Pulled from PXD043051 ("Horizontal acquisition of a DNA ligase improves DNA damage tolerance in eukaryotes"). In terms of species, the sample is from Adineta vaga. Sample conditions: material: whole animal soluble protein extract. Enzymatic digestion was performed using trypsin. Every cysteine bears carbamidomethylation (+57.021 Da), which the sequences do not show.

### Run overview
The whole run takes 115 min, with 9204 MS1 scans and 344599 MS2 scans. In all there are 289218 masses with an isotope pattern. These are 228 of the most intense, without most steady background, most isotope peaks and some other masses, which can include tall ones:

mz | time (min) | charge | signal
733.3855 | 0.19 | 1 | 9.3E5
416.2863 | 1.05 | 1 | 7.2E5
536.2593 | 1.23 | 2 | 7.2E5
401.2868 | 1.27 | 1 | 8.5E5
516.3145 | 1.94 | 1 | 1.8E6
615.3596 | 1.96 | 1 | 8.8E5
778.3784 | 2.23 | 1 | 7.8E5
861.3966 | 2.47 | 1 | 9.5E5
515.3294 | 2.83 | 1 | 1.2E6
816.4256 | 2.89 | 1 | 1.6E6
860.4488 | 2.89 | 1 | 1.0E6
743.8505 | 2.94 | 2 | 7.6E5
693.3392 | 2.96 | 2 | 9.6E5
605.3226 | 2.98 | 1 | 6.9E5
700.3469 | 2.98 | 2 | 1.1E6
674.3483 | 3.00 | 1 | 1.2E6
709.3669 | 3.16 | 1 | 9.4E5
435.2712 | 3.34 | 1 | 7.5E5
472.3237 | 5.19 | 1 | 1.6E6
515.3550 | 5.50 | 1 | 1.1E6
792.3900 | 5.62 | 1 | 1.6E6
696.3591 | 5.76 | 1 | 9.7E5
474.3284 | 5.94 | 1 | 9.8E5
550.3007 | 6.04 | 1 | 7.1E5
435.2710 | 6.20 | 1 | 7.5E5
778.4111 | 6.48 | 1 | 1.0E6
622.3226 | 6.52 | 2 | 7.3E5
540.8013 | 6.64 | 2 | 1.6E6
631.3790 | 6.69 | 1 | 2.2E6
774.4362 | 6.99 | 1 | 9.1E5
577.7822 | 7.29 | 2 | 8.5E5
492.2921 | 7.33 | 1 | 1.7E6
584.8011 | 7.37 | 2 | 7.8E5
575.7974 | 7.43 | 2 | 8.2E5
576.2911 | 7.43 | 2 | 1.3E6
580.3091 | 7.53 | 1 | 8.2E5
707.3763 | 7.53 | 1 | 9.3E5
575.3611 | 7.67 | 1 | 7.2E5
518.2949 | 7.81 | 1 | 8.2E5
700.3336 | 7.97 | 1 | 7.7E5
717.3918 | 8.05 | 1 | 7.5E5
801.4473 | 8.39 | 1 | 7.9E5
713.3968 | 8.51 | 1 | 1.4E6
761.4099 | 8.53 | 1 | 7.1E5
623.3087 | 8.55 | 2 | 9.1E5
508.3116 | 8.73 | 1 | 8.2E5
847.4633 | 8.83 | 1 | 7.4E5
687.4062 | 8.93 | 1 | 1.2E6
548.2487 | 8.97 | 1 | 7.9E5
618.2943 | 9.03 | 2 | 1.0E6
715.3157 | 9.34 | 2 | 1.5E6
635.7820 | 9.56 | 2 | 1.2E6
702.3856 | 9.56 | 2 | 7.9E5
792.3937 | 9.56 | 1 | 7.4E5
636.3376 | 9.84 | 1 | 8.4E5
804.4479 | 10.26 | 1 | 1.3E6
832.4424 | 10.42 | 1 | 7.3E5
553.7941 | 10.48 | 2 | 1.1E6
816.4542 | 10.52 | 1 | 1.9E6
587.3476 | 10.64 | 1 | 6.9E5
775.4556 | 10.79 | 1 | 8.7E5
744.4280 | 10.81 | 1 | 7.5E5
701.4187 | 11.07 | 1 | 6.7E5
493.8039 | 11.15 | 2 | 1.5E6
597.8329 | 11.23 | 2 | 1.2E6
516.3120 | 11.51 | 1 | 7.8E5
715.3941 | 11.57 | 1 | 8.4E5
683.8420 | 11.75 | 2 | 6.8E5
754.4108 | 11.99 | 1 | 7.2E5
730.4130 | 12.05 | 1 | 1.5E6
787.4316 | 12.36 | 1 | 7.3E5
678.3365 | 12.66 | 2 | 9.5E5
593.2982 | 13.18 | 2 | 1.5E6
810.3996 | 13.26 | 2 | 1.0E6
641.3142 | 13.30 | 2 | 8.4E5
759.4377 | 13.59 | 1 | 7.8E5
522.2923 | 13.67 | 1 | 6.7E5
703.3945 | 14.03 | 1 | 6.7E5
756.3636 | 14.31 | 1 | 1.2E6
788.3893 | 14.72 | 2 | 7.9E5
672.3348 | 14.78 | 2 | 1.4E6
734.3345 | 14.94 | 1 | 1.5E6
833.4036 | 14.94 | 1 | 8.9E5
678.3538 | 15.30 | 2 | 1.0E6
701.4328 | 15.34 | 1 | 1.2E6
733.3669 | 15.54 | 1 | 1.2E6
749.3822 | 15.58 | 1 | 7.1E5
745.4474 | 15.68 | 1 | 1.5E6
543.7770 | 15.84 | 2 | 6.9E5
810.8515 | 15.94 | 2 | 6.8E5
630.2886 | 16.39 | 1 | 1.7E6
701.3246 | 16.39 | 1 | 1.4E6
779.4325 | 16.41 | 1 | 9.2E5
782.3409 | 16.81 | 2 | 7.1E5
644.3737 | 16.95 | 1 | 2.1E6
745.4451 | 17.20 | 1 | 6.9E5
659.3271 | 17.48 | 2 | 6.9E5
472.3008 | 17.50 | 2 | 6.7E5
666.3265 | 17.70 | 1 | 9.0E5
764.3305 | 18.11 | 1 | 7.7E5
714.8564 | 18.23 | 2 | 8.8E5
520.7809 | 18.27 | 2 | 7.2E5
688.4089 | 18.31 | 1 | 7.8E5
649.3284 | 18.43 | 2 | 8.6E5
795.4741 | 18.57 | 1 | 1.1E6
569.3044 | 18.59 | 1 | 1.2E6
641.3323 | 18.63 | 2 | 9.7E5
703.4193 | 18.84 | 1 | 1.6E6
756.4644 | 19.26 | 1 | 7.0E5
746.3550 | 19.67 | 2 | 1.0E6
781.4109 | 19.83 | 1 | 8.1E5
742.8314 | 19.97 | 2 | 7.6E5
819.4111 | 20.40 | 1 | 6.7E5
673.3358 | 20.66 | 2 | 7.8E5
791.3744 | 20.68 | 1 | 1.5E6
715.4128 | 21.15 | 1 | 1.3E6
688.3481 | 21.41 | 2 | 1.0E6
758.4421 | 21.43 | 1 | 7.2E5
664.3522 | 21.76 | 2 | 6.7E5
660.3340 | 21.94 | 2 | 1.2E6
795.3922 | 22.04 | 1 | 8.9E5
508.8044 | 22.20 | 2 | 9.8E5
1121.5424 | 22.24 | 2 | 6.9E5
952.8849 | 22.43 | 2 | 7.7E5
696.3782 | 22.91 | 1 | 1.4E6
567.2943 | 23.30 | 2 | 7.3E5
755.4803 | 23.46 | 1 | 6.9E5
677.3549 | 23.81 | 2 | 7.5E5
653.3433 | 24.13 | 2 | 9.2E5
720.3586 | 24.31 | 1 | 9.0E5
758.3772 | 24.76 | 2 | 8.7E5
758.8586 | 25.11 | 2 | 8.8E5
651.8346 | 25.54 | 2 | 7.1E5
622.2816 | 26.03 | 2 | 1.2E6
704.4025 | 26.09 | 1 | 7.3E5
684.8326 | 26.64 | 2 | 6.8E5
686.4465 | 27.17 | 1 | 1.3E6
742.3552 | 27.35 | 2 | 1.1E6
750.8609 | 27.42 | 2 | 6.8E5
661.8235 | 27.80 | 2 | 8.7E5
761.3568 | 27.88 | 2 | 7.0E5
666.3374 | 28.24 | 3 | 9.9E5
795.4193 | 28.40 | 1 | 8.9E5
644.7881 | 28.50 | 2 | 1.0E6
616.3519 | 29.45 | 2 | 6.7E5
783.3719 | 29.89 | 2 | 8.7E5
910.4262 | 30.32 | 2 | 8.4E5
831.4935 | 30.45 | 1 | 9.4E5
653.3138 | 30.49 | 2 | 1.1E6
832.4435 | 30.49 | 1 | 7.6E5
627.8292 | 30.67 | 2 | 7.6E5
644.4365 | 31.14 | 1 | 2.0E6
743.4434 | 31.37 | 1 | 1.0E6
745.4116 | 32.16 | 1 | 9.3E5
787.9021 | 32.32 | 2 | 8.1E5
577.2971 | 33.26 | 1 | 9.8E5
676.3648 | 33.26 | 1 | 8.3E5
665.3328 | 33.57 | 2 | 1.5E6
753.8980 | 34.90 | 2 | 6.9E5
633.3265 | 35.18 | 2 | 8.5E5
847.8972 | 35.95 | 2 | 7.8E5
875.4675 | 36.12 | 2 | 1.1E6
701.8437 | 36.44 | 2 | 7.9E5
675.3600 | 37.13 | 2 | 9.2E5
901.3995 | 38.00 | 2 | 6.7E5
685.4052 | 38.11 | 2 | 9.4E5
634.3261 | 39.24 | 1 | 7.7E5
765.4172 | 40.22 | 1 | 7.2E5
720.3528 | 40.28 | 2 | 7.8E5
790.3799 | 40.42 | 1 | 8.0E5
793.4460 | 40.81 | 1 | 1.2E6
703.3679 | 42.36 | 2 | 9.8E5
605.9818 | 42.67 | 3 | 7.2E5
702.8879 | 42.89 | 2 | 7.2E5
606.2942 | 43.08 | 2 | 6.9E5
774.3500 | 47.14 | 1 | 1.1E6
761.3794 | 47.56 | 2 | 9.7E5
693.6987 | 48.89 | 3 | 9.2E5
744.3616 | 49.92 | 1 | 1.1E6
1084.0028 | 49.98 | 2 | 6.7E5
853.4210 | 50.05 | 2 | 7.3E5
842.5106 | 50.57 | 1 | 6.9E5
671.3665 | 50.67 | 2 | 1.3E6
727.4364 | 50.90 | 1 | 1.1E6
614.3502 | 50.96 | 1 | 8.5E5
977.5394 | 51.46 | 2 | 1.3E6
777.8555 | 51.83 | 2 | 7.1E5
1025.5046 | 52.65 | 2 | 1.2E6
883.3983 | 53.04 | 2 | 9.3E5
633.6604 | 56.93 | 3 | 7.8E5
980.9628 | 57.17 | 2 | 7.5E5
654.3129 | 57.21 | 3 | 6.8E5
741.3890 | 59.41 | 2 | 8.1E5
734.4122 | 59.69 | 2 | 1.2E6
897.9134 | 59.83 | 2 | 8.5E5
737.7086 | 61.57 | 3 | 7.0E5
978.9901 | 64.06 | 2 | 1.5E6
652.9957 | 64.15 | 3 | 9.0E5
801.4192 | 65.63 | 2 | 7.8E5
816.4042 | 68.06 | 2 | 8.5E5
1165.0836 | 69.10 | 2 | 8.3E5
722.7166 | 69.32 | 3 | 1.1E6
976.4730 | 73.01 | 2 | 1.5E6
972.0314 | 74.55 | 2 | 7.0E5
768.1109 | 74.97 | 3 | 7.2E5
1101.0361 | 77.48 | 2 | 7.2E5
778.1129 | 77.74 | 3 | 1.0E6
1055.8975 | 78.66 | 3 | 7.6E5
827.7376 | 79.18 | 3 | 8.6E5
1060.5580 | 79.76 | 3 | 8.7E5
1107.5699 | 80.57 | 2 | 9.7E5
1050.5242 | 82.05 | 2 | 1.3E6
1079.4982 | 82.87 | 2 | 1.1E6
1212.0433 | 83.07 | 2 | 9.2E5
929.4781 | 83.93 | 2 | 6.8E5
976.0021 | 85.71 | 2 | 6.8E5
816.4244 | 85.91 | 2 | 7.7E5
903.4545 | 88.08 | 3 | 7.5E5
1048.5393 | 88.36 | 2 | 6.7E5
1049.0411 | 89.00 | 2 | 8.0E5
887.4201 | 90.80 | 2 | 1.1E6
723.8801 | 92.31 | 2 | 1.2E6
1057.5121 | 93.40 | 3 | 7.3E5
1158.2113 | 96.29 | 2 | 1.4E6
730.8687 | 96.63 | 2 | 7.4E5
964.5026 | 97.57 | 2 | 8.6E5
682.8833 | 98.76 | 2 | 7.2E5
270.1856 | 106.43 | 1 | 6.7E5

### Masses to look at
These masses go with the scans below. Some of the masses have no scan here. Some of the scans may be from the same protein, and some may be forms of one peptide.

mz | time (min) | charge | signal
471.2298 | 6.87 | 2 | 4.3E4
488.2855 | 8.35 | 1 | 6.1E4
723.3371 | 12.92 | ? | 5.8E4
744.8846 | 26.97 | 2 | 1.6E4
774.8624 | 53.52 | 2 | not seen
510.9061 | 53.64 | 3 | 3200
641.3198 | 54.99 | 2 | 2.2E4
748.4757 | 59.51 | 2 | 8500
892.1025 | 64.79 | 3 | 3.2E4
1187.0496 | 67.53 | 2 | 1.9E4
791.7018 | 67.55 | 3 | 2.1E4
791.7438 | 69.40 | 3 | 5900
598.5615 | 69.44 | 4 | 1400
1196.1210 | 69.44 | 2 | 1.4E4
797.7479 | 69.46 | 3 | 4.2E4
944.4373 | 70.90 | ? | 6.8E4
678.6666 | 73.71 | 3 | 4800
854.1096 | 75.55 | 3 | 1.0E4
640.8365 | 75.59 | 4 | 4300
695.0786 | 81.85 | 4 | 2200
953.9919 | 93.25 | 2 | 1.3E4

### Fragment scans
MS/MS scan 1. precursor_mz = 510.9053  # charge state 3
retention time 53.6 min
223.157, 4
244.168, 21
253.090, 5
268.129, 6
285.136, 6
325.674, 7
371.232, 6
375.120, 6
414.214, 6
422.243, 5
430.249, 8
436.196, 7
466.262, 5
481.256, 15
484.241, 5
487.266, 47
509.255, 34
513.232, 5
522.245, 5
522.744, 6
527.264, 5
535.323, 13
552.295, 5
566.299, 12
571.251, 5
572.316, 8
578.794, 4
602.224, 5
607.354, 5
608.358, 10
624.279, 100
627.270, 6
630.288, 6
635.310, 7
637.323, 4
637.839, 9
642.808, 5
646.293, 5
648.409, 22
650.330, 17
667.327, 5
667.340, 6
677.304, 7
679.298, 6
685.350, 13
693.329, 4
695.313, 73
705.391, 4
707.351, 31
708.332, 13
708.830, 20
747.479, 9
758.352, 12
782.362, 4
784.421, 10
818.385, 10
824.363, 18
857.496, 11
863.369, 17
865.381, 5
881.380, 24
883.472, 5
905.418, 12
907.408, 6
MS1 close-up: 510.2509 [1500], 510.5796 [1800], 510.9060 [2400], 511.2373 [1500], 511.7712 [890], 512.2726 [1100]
Candidate: ELFHD[-18.0106]AEGYGWPK
Estimated confidence: 0.80
Also possible: ELFHDAE[-18.0106]GYGWPK, probability 0.05
From: Glutathione-disulfide reductase (EDS130_LOCUS8653, A0A813Y724, Adineta ricciae)
Fragment assignments under the best match: y(2) at 244.168, y(3) at 430.249, y(4) at 487.266, y(5) at 650.330, y(5) 2+ at 325.674, y(6) at 707.351, y(10) 2+ at 571.251, b(4) at 527.264, b(5) at 624.279, b(6) at 695.313, b(7) at 824.363, b(8) at 881.380, y(7)-H2O at 818.385, b(4)-H2O at 509.255, b(6)-H2O at 677.304, b(8)-H2O at 863.369, int(FH) at 285.136

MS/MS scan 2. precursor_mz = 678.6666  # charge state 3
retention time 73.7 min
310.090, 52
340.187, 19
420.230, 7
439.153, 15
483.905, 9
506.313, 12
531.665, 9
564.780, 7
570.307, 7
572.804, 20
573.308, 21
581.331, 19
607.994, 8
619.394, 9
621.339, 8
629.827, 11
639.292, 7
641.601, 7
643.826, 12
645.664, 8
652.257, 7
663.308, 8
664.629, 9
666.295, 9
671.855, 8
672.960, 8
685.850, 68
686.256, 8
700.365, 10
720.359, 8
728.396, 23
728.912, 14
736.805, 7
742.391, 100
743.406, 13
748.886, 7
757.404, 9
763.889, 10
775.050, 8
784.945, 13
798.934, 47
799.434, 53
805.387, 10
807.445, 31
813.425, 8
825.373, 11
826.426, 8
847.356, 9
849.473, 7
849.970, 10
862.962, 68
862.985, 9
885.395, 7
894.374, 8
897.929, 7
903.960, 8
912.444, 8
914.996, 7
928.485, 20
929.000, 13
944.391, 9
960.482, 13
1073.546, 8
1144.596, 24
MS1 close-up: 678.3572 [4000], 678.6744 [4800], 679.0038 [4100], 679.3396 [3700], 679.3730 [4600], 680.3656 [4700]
Candidate: VVGIHIMDHAAPEIIQMC
Estimated confidence: 0.99
Also possible: none close
From: Glutathione-disulfide reductase (EDS130_LOCUS8653, A0A813Y724, Adineta ricciae)
Fragment assignments: y(2) at 310.090, b(5) at 506.313, b(6) at 619.394, b(11) at 1144.596, b(11) 2+ at 572.804, b(13) 2+ at 685.850, b(14) 2+ at 742.391, b(15) 2+ at 798.934, b(16) 2+ at 862.962, b(17) 2+ at 928.485, int(PEI) at 340.187, int(PEIIQ) at 581.331, b(11) 2+ iso1 at 573.308, b(15) 2+ iso1 at 799.434

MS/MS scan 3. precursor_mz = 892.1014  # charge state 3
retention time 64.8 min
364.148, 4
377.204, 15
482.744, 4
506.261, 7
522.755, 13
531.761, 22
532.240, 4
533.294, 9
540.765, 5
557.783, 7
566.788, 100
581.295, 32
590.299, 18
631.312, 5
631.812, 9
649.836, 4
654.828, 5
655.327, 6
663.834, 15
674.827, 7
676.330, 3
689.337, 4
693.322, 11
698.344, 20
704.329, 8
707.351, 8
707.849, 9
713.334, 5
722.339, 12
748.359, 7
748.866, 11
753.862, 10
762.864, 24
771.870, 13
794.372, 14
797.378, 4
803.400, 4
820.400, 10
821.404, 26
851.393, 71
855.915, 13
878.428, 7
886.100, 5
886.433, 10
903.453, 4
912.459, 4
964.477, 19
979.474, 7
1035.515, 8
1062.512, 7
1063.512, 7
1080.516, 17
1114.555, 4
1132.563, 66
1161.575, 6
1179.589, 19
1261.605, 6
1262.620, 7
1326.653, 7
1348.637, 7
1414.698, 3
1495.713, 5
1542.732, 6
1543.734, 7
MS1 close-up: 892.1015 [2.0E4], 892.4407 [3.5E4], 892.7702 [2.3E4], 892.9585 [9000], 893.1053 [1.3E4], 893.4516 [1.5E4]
Candidate: KVDYATVGTTVFS[+27.9949]EPSIGTCGVTEK
Estimated confidence: 0.10
Also possible: KVDYATVGTTVFSEPS[+27.9949]IGTCGVTEK, probability 0.05; KVDYATVGT[+27.9949]TVFSEPSIGTCGVTEK, probability 0.05; KVDYATVGTT[+27.9949]VFSEPSIGTCGVTEK, probability 0.05
From: Glutathione-disulfide reductase (EDS130_LOCUS8653, A0A813Y724, Adineta ricciae), if the peptide is right
Fragment assignments under the best match: y(3) at 377.204, y(5) at 533.294, y(6) at 693.322, y(7) at 794.372, y(8) at 851.393, y(9) at 964.477, y(9) 2+ at 482.744, b(4) at 506.261, b(16) 2+ at 855.915, b(17) 2+ at 912.459, b(15)-H2O 2+ at 803.400, b(17)-H2O 2+ at 903.453, b(20)-H2O 2+ at 1062.512, precursor-H2O 3+ at 886.100, precursor-NH3 3+ at 886.433

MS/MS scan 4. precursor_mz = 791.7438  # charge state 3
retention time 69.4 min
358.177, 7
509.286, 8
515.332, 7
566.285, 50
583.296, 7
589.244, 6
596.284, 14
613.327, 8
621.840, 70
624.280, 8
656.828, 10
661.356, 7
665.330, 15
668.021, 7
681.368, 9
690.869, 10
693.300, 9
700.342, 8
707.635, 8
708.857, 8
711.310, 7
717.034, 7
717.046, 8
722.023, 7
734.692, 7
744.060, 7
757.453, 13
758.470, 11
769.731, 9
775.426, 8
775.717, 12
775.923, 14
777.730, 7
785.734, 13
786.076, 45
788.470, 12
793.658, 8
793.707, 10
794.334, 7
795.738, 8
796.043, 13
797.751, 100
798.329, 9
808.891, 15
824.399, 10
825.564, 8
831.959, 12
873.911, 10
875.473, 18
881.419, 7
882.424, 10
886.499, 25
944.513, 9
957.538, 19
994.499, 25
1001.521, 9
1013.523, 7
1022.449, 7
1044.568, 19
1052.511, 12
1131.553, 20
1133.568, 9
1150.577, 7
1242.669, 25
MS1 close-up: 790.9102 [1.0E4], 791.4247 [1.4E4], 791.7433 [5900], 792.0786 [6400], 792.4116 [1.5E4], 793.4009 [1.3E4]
Candidate: [-18.0106]-ELFDHSIGIHPTSAEEIVQIR
Estimated confidence: 0.65
Also possible: none close
From: Glutathione-disulfide reductase (EDS130_LOCUS8653, A0A813Y724, Adineta ricciae), if the peptide is right
Fragment assignments: y(4) at 515.332, y(6) at 757.453, y(7) at 886.499, y(8) at 957.538, y(9) at 1044.568, y(11) at 1242.669, y(11) 2+ at 621.840, y(14) 2+ at 775.426, y(15) 2+ at 831.959, y(16) 2+ at 875.473, y(18) 2+ at 1001.521, y(18) 3+ at 668.021, b(5) at 624.280, b(6) at 711.310, b(7) at 824.399, b(8) at 881.419, b(9) at 994.499, b(10) at 1131.553, b(10) 2+ at 566.285, b(12) 2+ at 665.330, b(13) 2+ at 708.857, b(15) 2+ at 808.891, y(11)-NH3 2+ at 613.327, y(12)-H2O 2+ at 681.368, b(6)-H2O at 693.300, a(5) at 596.284, precursor-H2O 3+ at 785.734, precursor-NH3 3+ at 786.076, y(14) 2+ iso1 at 775.923

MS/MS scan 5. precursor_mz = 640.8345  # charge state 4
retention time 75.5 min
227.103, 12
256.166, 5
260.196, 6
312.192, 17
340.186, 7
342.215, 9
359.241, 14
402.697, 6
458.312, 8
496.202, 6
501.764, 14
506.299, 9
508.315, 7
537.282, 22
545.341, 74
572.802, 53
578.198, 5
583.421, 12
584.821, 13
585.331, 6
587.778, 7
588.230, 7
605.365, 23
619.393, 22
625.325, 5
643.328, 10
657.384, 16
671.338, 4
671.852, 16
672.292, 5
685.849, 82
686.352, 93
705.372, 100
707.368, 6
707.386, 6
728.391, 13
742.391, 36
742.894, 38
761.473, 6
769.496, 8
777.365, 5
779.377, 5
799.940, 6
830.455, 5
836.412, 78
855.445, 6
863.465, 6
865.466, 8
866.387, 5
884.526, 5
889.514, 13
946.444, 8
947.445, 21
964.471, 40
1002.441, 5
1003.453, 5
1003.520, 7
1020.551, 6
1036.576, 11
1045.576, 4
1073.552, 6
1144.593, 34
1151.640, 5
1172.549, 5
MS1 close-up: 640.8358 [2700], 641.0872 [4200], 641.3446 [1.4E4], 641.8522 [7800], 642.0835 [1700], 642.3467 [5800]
Compared with scan 2, the neutral mass is about 526.33 Da heavier. Recurring here: scan 2's b(6), b(11), b(11) 2+, b(13) 2+ and b(14) 2+. Shifted by that mass: that scan's y(2) to 836.412 (y(7) here).
Candidate: VVGIHIMDHAAPEIIQMCSVAIR
Estimated confidence: 0.99
Also possible: none close
From: Glutathione-disulfide reductase (EDS130_LOCUS8653, A0A813Y724, Adineta ricciae)
Fragment assignments: y(3) at 359.241, y(4) at 458.312, y(5) at 545.341, y(6) at 705.372, y(7) at 836.412, y(8) at 964.471, b(3) at 256.166, b(6) at 619.393, b(8) at 865.466, b(9) 2+ at 501.764, b(10) at 1073.552, b(10) 2+ at 537.282, b(11) at 1144.593, b(11) 2+ at 572.802, b(13) 2+ at 685.849, b(14) 2+ at 742.391, y(3)-NH3 at 342.215, y(8)-NH3 at 947.445, int(PE) at 227.103, int(PEI) at 340.186, b(13) 2+ iso1 at 686.352, b(14) 2+ iso1 at 742.894

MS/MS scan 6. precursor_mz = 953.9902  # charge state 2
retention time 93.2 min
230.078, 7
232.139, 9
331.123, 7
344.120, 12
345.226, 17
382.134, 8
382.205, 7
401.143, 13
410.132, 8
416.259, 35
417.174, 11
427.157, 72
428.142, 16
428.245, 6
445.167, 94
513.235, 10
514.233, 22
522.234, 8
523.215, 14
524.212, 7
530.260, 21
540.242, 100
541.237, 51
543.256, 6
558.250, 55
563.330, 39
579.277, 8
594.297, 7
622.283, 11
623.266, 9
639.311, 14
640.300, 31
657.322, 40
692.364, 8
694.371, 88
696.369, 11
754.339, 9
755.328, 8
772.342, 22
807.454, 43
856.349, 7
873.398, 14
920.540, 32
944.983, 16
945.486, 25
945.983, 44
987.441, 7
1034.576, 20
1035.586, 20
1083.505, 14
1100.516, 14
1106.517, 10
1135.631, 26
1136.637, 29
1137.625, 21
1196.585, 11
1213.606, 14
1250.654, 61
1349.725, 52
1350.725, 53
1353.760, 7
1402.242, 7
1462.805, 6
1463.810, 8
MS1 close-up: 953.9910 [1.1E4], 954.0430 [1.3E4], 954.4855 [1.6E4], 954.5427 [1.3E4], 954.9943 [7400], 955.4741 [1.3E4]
Candidate: NN[+0.9840]NTPIDTNLVM[+15.9949]FAIGR
Estimated confidence: 0.20
Also possible: N[+0.9840]NNTPIDTNLVM[+15.9949]FAIGR, probability 0.15
From: Glutathione-disulfide reductase (EDS130_LOCUS8653, A0A813Y724, Adineta ricciae), if the peptide is right
Fragment assignments under the best match: y(2) at 232.139, y(3) at 345.226, y(4) at 416.259, y(5) at 563.330, y(10) at 1137.625, b(2) at 230.078, b(3) at 344.120, b(4) at 445.167, b(4)-H2O at 427.157, b(4)-NH3 at 428.142, b(5)-H2O at 524.212, a(4) at 417.174, precursor-H2O 2+ at 944.983, int(N[+0.9840]NT) at 331.123, precursor-H2O 2+ iso1 at 945.486, precursor-H2O 2+ iso2 at 945.983

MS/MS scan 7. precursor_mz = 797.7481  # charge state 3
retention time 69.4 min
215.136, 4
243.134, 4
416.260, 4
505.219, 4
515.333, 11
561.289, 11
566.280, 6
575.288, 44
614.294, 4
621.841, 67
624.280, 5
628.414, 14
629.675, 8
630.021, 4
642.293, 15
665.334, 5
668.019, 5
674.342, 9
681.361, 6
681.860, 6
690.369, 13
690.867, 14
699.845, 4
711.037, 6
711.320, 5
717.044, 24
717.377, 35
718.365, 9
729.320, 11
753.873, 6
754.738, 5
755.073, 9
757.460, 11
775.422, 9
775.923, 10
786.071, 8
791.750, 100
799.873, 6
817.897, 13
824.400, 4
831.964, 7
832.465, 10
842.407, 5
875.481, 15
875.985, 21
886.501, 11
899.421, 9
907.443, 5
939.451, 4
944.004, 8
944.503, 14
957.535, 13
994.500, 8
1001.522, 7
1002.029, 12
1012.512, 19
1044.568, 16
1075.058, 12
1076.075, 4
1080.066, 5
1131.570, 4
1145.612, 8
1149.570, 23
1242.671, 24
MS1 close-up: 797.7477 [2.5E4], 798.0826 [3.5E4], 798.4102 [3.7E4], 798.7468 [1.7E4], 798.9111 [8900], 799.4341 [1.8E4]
Candidate: ELFDHSIGIHPTSAEEIVQIR
Estimated confidence: 0.99
Also possible: none close
From: Glutathione-disulfide reductase (EDS130_LOCUS8653, A0A813Y724, Adineta ricciae)
Fragment assignments: y(3) at 416.260, y(4) at 515.333, y(5) at 628.414, y(6) at 757.460, y(7) at 886.501, y(8) at 957.535, y(9) at 1044.568, y(10) at 1145.612, y(11) at 1242.671, y(11) 2+ at 621.841, y(12) 2+ at 690.369, y(14) 2+ at 775.422, y(15) 2+ at 831.964, y(16) 2+ at 875.481, y(17) 2+ at 944.004, y(18) 2+ at 1001.522, y(18) 3+ at 668.019, y(19) 2+ at 1075.058, y(19) 3+ at 717.044, y(20) 3+ at 754.738, b(2) at 243.134, b(5) at 642.293, b(6) at 729.320, b(7) at 842.407, b(8) at 899.421, b(9) at 1012.512, b(10) at 1149.570, b(10) 2+ at 575.288, b(12) 2+ at 674.342, b(15) 2+ at 817.897, y(12)-H2O 2+ at 681.361, y(12)-NH3 2+ at 681.860, b(5)-H2O at 624.280, b(7)-H2O at 824.400, b(9)-H2O at 994.500, b(10)-H2O at 1131.570, b(10)-H2O 2+ at 566.280, b(12)-H2O 2+ at 665.334, a(5) at 614.294, precursor-H2O 3+ at 791.750, y(12) 2+ iso1 at 690.867, y(19) 3+ iso1 at 717.377, y(20) 3+ iso1 at 755.073, y(14) 2+ iso1 at 775.923, y(15) 2+ iso1 at 832.465, y(16) 2+ iso1 at 875.985, y(17) 2+ iso1 at 944.503, y(18) 2+ iso1 at 1002.029

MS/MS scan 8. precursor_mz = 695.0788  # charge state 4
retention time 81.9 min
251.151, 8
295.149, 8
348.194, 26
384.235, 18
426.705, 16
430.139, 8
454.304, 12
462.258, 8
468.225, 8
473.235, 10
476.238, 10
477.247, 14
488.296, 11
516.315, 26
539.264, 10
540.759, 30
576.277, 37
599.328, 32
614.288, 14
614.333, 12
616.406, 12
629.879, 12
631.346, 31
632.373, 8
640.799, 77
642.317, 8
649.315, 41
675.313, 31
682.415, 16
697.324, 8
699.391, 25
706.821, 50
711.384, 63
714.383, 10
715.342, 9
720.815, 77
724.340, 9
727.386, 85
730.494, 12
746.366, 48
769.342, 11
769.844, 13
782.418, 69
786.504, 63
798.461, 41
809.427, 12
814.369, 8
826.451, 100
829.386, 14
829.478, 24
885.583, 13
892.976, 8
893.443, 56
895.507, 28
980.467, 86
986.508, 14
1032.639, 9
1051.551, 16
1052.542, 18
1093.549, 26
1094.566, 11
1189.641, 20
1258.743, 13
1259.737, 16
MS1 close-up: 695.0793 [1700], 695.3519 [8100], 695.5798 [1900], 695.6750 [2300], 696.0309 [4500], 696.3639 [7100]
Candidate: no confident match

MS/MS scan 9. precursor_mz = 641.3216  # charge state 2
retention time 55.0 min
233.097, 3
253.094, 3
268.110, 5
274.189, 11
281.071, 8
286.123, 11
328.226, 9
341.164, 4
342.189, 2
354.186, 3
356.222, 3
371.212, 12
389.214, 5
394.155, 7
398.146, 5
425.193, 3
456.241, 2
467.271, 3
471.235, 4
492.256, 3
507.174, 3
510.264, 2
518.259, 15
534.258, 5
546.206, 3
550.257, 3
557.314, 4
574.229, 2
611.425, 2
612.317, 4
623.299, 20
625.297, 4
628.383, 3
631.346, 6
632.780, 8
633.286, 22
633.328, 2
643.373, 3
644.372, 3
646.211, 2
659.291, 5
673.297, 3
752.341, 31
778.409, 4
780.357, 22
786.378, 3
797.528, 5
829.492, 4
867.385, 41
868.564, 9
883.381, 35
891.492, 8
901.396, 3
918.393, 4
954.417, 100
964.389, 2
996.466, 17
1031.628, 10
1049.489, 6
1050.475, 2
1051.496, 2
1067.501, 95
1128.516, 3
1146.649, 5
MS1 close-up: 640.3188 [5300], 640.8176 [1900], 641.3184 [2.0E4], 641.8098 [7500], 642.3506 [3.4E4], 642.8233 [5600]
Candidate: TILSSFDEDVR
Estimated confidence: 0.99
Also possible: none close
From: Glutathione-disulfide reductase (EDS130_LOCUS8653, A0A813Y724, Adineta ricciae)
Fragment assignments: y(2) at 274.189, y(3) at 389.214, y(4) at 518.259, y(5) at 633.286, y(6) at 780.357, y(7) at 867.385, y(8) at 954.417, y(9) at 1067.501, y(9) 2+ at 534.258, b(3) at 328.226, y(7)-H2O 2+ at 425.193, y(9)-H2O at 1049.489, y(9)-NH3 at 1050.475, b(6)-H2O at 631.346, int(FDED) at 507.174

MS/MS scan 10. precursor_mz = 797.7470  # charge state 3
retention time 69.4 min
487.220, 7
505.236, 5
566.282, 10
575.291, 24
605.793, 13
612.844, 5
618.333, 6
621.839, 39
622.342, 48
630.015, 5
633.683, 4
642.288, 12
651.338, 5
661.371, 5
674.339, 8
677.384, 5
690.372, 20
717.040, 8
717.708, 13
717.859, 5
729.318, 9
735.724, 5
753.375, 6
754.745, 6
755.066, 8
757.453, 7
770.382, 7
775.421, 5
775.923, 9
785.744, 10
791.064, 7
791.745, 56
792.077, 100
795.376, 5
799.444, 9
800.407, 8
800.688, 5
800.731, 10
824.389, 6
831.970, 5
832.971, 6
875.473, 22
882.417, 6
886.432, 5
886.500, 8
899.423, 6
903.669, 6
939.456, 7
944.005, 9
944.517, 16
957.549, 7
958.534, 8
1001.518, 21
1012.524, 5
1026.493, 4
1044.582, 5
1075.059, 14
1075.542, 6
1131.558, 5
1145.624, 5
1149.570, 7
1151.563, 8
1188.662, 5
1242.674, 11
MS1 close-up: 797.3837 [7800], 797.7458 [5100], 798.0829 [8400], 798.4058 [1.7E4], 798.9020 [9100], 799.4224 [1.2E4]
Same precursor as scan 7 and at about the same time. Shared peaks include scan 7's y(12) 2+, y(14) 2+, y(15) 2+, y(16) 2+, y(17) 2+, y(18) 2+, y(19) 2+ and y(19) 3+.
Candidate: ELFDHSIGIHPTSAEEIVQIR
Estimated confidence: 0.99
Also possible: none close
From: Glutathione-disulfide reductase (EDS130_LOCUS8653, A0A813Y724, Adineta ricciae)
Fragment assignments: y(6) at 757.453, y(7) at 886.500, y(8) at 957.549, y(9) at 1044.582, y(10) at 1145.624, y(11) at 1242.674, y(11) 2+ at 621.839, y(12) 2+ at 690.372, y(14) 2+ at 775.421, y(15) 2+ at 831.970, y(16) 2+ at 875.473, y(17) 2+ at 944.005, y(18) 2+ at 1001.518, y(19) 2+ at 1075.059, y(19) 3+ at 717.040, b(4) at 505.236, b(5) at 642.288, b(6) at 729.318, b(8) at 899.423, b(9) at 1012.524, b(10) at 1149.570, b(10) 2+ at 575.291, b(12) 2+ at 674.339, b(13) 2+ at 717.859, b(14) 2+ at 753.375, b(16) 2+ at 882.417, y(11)-H2O 2+ at 612.844, b(4)-H2O at 487.220, b(7)-H2O at 824.389, b(10)-H2O at 1131.558, b(10)-H2O 2+ at 566.282, precursor-H2O 3+ at 791.745, precursor-NH3 3+ at 792.077, y(11) 2+ iso1 at 622.342, y(14) 2+ iso1 at 775.923

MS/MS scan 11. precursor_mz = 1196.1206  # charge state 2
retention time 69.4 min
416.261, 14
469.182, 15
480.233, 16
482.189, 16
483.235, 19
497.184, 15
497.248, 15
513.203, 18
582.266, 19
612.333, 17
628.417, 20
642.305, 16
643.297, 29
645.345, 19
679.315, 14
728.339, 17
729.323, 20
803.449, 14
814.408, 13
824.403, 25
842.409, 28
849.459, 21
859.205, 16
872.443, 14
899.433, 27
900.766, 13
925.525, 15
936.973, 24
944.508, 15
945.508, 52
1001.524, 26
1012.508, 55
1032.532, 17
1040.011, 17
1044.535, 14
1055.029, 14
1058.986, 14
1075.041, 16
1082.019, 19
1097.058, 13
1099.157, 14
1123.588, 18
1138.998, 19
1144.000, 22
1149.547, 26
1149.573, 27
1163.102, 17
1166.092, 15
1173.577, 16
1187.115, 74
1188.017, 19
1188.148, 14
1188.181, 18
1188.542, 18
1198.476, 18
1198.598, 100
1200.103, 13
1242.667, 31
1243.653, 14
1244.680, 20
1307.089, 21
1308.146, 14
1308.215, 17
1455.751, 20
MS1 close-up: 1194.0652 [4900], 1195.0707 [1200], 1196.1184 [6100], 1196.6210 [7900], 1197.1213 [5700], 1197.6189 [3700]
Same neutral mass as scan 7, in a different charge state and at about the same time. Shared peaks include scan 7's b(8), b(9), b(10), y(3), y(5), y(11), y(18) 2+ and y(19) 2+.
Candidate: ELFDHSIGIHPTSAEEIVQIR
Estimated confidence: 0.90
Also possible: none close
From: Glutathione-disulfide reductase (EDS130_LOCUS8653, A0A813Y724, Adineta ricciae)
Fragment assignments: y(3) at 416.261, y(5) at 628.417, y(11) at 1242.667, y(18) 2+ at 1001.524, y(19) 2+ at 1075.041, b(6) at 729.323, b(7) at 842.409, b(8) at 899.433, b(9) at 1012.508, b(10) at 1149.573, b(7)-H2O at 824.403, a(7) at 814.408, precursor-H2O 2+ at 1187.115

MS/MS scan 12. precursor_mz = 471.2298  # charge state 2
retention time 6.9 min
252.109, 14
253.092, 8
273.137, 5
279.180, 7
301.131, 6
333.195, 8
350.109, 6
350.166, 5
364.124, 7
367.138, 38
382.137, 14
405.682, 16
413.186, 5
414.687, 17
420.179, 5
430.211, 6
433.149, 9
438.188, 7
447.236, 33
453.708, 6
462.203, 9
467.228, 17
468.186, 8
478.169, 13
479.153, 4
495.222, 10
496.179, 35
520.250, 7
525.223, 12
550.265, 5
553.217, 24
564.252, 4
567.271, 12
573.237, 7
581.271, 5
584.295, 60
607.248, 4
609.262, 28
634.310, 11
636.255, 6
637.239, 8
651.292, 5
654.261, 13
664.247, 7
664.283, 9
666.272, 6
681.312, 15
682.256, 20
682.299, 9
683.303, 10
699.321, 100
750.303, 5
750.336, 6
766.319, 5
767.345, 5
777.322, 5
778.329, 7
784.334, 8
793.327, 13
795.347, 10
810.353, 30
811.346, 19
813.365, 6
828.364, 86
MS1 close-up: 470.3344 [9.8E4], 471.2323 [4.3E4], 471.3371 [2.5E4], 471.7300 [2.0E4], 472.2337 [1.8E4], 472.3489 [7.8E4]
Candidate: LEDHNWK
Estimated confidence: 0.99
Also possible: none close
From: Glutathione-disulfide reductase (EDS130_LOCUS8653, A0A813Y724, Adineta ricciae)
Fragment assignments: y(2) at 333.195, y(3) at 447.236, y(4) at 584.295, y(5) at 699.321, y(5) 2+ at 350.166, y(6) at 828.364, y(6) 2+ at 414.687, b(4) at 495.222, b(5) at 609.262, b(6) at 795.347, y(3)-NH3 at 430.211, y(4)-NH3 at 567.271, y(5)-H2O at 681.312, y(5)-NH3 at 682.299, y(6)-H2O at 810.353, y(6)-NH3 at 811.346, y(6)-H2O 2+ at 405.682, b(6)-H2O at 777.322, b(6)-NH3 at 778.329, a(4) at 467.228, a(5) at 581.271, a(6) at 767.345, int(HN) at 252.109, int(DH) at 253.092, int(NW-CO) at 273.137, int(NW) at 301.131, int(EDH-H2O) at 364.124, int(DHN) at 367.138, int(EDH) at 382.137, int(HNW) at 438.188, int(EDHN) at 496.179, int(DHNW) at 553.217

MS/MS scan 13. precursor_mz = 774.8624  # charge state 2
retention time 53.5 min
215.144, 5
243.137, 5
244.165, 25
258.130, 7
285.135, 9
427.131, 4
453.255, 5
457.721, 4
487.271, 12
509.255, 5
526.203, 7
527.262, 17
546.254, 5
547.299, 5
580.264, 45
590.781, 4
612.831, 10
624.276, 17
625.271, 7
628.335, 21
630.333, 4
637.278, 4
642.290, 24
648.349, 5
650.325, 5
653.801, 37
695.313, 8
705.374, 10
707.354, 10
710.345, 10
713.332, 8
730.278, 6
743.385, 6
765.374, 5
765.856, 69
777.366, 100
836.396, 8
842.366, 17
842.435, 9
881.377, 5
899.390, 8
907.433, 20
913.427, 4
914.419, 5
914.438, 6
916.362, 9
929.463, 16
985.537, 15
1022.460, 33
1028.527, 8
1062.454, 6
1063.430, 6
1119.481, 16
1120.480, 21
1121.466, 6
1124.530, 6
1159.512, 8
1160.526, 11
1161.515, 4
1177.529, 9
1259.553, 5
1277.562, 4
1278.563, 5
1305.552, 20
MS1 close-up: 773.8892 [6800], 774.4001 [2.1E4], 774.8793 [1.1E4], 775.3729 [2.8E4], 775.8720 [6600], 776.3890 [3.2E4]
Candidate: ELFHDAEGYGWPK
Estimated confidence: 0.99
Also possible: none close
From: Glutathione-disulfide reductase (EDS130_LOCUS8653, A0A813Y724, Adineta ricciae)
Fragment assignments: y(2) at 244.165, y(4) at 487.271, y(5) at 650.325, y(6) at 707.354, y(7) at 836.396, y(8) at 907.433, y(9) at 1022.460, y(10) at 1159.512, y(10) 2+ at 580.264, y(11) 2+ at 653.801, y(12) 2+ at 710.345, b(2) at 243.137, b(4) at 527.262, b(5) at 642.290, b(6) at 713.332, b(7) at 842.366, b(8) at 899.390, b(9) at 1062.454, b(10) at 1119.481, b(11) at 1305.552, b(4)-H2O at 509.255, b(5)-H2O at 624.276, b(6)-H2O at 695.313, b(8)-H2O at 881.377, a(11) at 1277.562, precursor-H2O 2+ at 765.856, int(FH) at 285.135, b(10) iso1 at 1120.480, a(11) iso1 at 1278.563

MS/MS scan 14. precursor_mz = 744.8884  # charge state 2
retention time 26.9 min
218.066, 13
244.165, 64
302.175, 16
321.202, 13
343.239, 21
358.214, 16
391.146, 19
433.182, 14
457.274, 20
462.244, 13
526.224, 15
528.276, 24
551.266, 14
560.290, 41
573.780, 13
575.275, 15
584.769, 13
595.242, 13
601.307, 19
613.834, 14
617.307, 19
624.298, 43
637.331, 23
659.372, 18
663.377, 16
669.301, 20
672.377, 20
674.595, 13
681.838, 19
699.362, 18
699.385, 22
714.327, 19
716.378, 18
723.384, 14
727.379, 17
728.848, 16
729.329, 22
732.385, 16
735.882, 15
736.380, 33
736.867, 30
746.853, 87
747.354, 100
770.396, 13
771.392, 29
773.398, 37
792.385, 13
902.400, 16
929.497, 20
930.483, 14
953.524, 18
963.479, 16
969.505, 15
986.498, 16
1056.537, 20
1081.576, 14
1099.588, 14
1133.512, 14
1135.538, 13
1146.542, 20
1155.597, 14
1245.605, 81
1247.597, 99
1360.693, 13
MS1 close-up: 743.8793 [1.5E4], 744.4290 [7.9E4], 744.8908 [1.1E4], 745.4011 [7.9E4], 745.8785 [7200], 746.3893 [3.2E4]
Candidate: KLGGTCVNVGCVPK
Estimated confidence: 0.99
Also possible: none close
From: Glutathione-disulfide reductase (EDS130_LOCUS8653, A0A813Y724, Adineta ricciae)
Fragment assignments: y(2) at 244.165, y(3) at 343.239, y(5) at 560.290, y(7) at 773.398, y(12) at 1247.597, y(12) 2+ at 624.298, y(13) at 1360.693, b(5) at 457.274, b(6) at 617.307, b(7) at 716.378, b(9) at 929.497, b(10) at 986.498, b(11) at 1146.542, b(11) 2+ at 573.780, b(12) at 1245.605, b(7)-NH3 at 699.362, precursor-H2O 2+ at 735.882, precursor-NH3 2+ at 736.380

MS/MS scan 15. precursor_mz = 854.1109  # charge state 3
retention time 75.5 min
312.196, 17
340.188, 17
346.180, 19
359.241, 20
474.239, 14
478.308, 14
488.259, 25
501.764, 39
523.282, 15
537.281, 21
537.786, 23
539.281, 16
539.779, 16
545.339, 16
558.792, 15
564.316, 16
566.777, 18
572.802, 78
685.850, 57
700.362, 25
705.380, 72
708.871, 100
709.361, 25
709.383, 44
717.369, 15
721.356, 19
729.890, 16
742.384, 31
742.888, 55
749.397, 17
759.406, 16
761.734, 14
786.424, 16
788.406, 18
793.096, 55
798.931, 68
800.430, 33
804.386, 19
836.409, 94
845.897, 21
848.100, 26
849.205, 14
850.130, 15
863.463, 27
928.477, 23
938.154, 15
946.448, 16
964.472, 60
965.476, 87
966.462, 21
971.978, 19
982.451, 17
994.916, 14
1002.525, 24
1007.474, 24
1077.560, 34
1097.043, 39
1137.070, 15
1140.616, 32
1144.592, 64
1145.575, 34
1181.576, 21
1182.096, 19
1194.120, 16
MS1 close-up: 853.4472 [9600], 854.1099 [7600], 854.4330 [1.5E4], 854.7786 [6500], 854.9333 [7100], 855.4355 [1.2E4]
The same neutral mass as scan 5, at another charge and at about the same time. Recurring here: that scan's b(11) 2+, b(13) 2+, b(14) 2+, y(3), y(5), y(6), y(7) and y(8).
Candidate: VVGIHIMDHAAPEIIQMCSVAIR
Estimated confidence: 0.99
Also possible: none close
From: Glutathione-disulfide reductase (EDS130_LOCUS8653, A0A813Y724, Adineta ricciae)
Fragment assignments: y(3) at 359.241, y(5) at 545.339, y(6) at 705.380, y(7) at 836.409, y(8) at 964.472, y(9) at 1077.560, y(9) 2+ at 539.281, y(12) 2+ at 708.871, y(21) 2+ at 1181.576, b(9) at 1002.525, b(9) 2+ at 501.764, b(10) 2+ at 537.281, b(11) at 1144.592, b(11) 2+ at 572.802, b(13) 2+ at 685.850, b(14) 2+ at 742.384, b(15) 2+ at 798.931, b(17) 2+ at 928.477, b(21) 2+ at 1137.070, y(8)-H2O at 946.448, y(12)-NH3 2+ at 700.362, precursor-H2O 3+ at 848.100, int(PEI) at 340.188, b(10) 2+ iso1 at 537.786, y(9) 2+ iso1 at 539.779, b(14) 2+ iso1 at 742.888

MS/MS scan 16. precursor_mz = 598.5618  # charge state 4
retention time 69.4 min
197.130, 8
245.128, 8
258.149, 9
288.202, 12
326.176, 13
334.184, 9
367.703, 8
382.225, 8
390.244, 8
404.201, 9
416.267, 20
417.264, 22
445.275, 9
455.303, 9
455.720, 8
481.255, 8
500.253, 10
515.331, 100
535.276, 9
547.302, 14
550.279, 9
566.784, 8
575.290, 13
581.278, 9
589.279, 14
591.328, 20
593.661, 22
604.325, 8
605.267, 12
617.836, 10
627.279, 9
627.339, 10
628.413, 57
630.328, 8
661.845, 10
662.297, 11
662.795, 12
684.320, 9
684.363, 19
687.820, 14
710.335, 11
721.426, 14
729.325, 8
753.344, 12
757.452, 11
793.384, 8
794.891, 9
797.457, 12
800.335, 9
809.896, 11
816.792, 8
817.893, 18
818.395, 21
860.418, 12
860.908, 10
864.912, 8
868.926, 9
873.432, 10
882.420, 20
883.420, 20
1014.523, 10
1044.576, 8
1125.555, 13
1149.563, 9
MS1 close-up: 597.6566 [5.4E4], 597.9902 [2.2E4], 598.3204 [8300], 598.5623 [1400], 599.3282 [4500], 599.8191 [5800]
Same neutral mass as scan 10, in a different charge state and at about the same time. The peaks in common include that scan's b(6), b(10), b(10) 2+, b(16) 2+, y(6) and y(9).
Candidate: ELFDHSIGIHPTSAEEIVQIR
Estimated confidence: 0.90
Also possible: none close
From: Glutathione-disulfide reductase (EDS130_LOCUS8653, A0A813Y724, Adineta ricciae)
Fragment assignments: y(2) at 288.202, y(3) at 416.267, y(4) at 515.331, y(5) at 628.413, y(6) at 757.452, y(9) at 1044.576, b(6) at 729.325, b(10) at 1149.563, b(10) 2+ at 575.290, b(15) 2+ at 817.893, b(16) 2+ at 882.420, b(15) 2+ iso1 at 818.395

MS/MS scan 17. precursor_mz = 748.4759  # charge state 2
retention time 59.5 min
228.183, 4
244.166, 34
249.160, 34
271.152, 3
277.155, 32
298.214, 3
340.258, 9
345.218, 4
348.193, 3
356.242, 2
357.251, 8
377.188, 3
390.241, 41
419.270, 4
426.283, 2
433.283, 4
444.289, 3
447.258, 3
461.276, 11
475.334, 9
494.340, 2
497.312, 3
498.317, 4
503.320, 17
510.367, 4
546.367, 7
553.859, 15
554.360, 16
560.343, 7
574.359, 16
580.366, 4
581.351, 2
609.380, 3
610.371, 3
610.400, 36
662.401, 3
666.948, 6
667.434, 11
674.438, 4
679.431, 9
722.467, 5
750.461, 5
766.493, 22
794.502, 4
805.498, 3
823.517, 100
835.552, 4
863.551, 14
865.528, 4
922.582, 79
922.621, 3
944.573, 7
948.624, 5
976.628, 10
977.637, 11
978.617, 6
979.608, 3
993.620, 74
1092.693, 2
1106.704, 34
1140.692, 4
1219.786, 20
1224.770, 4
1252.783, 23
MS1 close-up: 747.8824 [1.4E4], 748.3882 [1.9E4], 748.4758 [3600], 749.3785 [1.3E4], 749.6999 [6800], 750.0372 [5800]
Candidate: YILLAVGGRPVLPK
Estimated confidence: 0.99
Also possible: none close
From: a variant or close relative of Glutathione-disulfide reductase (EDS130_LOCUS8653, A0A813Y724, Adineta ricciae)
Fragment assignments: y(2) at 244.166, y(3) at 357.251, y(7) at 766.493, y(8) at 823.517, y(9) at 922.582, y(10) at 993.620, y(10) 2+ at 497.312, y(11) at 1106.704, y(11) 2+ at 553.859, y(12) at 1219.786, y(12) 2+ at 610.400, y(13) 2+ at 666.948, b(2) at 277.155, b(3) at 390.241, b(4) at 503.320, b(5) at 574.359, b(12) at 1252.783, a(2) at 249.160, a(5) at 546.367, int(GGR) at 271.152, int(LLA) at 298.214, int(ILL) at 340.258, y(11) 2+ iso1 at 554.360

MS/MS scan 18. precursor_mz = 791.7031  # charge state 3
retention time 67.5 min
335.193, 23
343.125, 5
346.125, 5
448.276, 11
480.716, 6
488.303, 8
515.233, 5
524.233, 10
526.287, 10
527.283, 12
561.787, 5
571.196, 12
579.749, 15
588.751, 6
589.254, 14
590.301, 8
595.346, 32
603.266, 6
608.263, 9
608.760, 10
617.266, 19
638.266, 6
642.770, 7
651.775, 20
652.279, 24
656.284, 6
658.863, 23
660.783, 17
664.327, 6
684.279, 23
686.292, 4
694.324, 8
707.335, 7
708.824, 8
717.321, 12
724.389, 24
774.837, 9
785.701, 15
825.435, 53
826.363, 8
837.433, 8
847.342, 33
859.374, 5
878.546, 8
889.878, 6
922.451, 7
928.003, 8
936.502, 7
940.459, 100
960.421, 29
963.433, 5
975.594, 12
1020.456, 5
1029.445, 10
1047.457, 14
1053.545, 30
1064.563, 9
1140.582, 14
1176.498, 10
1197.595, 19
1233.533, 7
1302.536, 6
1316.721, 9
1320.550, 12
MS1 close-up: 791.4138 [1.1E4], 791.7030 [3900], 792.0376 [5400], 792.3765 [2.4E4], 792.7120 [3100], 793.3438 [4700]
Candidate: TDGCHIYLSSVSLDTEFITSK
Estimated confidence: 0.90
Also possible: none close
From: C-CAP/cofactor C-like domain-containing protein (JYZ213_LOCUS30347, A0A819MQL9, Adineta steineri)
Fragment assignments: y(3) at 335.193, y(4) at 448.276, y(5) at 595.346, y(6) at 724.389, y(7) at 825.435, y(8) at 940.459, y(9) at 1053.545, y(9) 2+ at 527.283, y(10) at 1140.582, b(5) at 571.196, b(6) at 684.279, b(7) at 847.342, b(8) at 960.421, b(8) 2+ at 480.716, b(9) at 1047.457, b(9) 2+ at 524.233, b(17) 2+ at 963.433, y(8)-H2O at 922.451, y(10)-H2O 2+ at 561.787, b(9)-H2O at 1029.445, b(9)-H2O 2+ at 515.233, a(6) at 656.284, int(DTE) at 346.125

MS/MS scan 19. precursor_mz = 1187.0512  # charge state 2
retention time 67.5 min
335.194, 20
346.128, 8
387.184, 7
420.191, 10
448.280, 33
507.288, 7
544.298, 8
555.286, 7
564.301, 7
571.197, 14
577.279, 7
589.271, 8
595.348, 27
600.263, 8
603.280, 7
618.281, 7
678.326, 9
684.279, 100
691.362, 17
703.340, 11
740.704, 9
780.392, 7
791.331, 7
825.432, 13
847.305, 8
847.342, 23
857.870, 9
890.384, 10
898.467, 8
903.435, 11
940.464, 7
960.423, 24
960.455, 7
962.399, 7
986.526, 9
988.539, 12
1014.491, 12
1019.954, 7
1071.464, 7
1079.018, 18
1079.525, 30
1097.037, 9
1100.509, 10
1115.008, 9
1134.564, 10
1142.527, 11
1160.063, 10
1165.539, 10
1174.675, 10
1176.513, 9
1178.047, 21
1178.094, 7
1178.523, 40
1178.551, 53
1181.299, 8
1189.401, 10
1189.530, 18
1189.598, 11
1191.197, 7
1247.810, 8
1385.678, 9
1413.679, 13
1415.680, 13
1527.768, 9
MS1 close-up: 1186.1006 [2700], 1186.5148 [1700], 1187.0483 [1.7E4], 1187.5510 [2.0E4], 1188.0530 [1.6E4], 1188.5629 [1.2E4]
The same neutral mass as scan 18, in a different charge state and at about the same time. The peaks in common include scan 18's b(6), b(7), b(8), y(3), y(4), y(5), y(7) and y(8).
Candidate: TDGCHIYLSSVSLDTEFITSK
Estimated confidence: 0.90
Also possible: none close
From: C-CAP/cofactor C-like domain-containing protein (JYZ213_LOCUS30347, A0A819MQL9, Adineta steineri)
Fragment assignments: y(3) at 335.194, y(4) at 448.280, y(5) at 595.348, y(7) at 825.432, y(8) at 940.464, y(19) 2+ at 1079.018, b(5) at 571.197, b(6) at 684.279, b(7) at 847.342, b(8) at 960.423, b(13)-H2O at 1415.680, precursor-H2O 2+ at 1178.047, precursor-NH3 2+ at 1178.551, int(DTE) at 346.128, y(19) 2+ iso1 at 1079.525

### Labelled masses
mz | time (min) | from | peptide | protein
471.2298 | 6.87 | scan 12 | LEDHNWK | Glutathione-disulfide reductase (A0A813Y724)
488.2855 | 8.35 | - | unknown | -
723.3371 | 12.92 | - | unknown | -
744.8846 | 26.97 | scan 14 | KLGGTCVNVGCVPK | Glutathione-disulfide reductase (A0A813Y724)
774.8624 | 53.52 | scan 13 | ELFHDAEGYGWPK | Glutathione-disulfide reductase (A0A813Y724)
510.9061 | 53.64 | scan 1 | ELFHD[-18.0106]AEGYGWPK (site uncertain) | Glutathione-disulfide reductase (A0A813Y724)
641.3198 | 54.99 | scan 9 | TILSSFDEDVR | Glutathione-disulfide reductase (A0A813Y724)
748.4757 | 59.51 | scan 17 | YILLAVGGRPVLPK | a variant or close relative of Glutathione-disulfide reductase (A0A813Y724)
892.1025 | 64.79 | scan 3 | KVDYATVGTTVFS[+27.9949]EPSIGTCGVTEK (only a guess) | Glutathione-disulfide reductase (A0A813Y724), if the peptide is right
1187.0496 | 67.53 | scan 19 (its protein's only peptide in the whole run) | TDGCHIYLSSVSLDTEFITSK | C-CAP/cofactor C-like domain-containing protein (A0A819MQL9) (rests on one peptide)
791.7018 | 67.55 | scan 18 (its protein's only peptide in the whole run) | TDGCHIYLSSVSLDTEFITSK | C-CAP/cofactor C-like domain-containing protein (A0A819MQL9) (rests on one peptide)
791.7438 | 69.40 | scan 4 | [-18.0106]-ELFDHSIGIHPTSAEEIVQIR (uncertain) | Glutathione-disulfide reductase (A0A813Y724), if the peptide is right
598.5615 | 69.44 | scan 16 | ELFDHSIGIHPTSAEEIVQIR | Glutathione-disulfide reductase (A0A813Y724)
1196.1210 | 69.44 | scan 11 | ELFDHSIGIHPTSAEEIVQIR | Glutathione-disulfide reductase (A0A813Y724)
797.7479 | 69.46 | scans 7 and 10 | ELFDHSIGIHPTSAEEIVQIR | Glutathione-disulfide reductase (A0A813Y724)
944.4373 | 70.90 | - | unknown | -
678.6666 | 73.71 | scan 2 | VVGIHIMDHAAPEIIQMC | Glutathione-disulfide reductase (A0A813Y724)
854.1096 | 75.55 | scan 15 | VVGIHIMDHAAPEIIQMCSVAIR | Glutathione-disulfide reductase (A0A813Y724)
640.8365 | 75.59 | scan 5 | VVGIHIMDHAAPEIIQMCSVAIR | Glutathione-disulfide reductase (A0A813Y724)
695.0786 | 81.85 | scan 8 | unknown | -
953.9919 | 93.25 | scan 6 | NN[+0.9840]NTPIDTNLVM[+15.9949]FAIGR (only a guess) | Glutathione-disulfide reductase (A0A813Y724), if the peptide is right

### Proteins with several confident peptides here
- Scans 1, 2, 5, 7, 9, 10, 11, 12, 13, 14, 15, 16 and 17: 8 peptides of Glutathione-disulfide reductase (EDS130_LOCUS8653, A0A813Y724, Adineta ricciae) or of its close relatives. Scans 3, 4 and 6 may belong here too.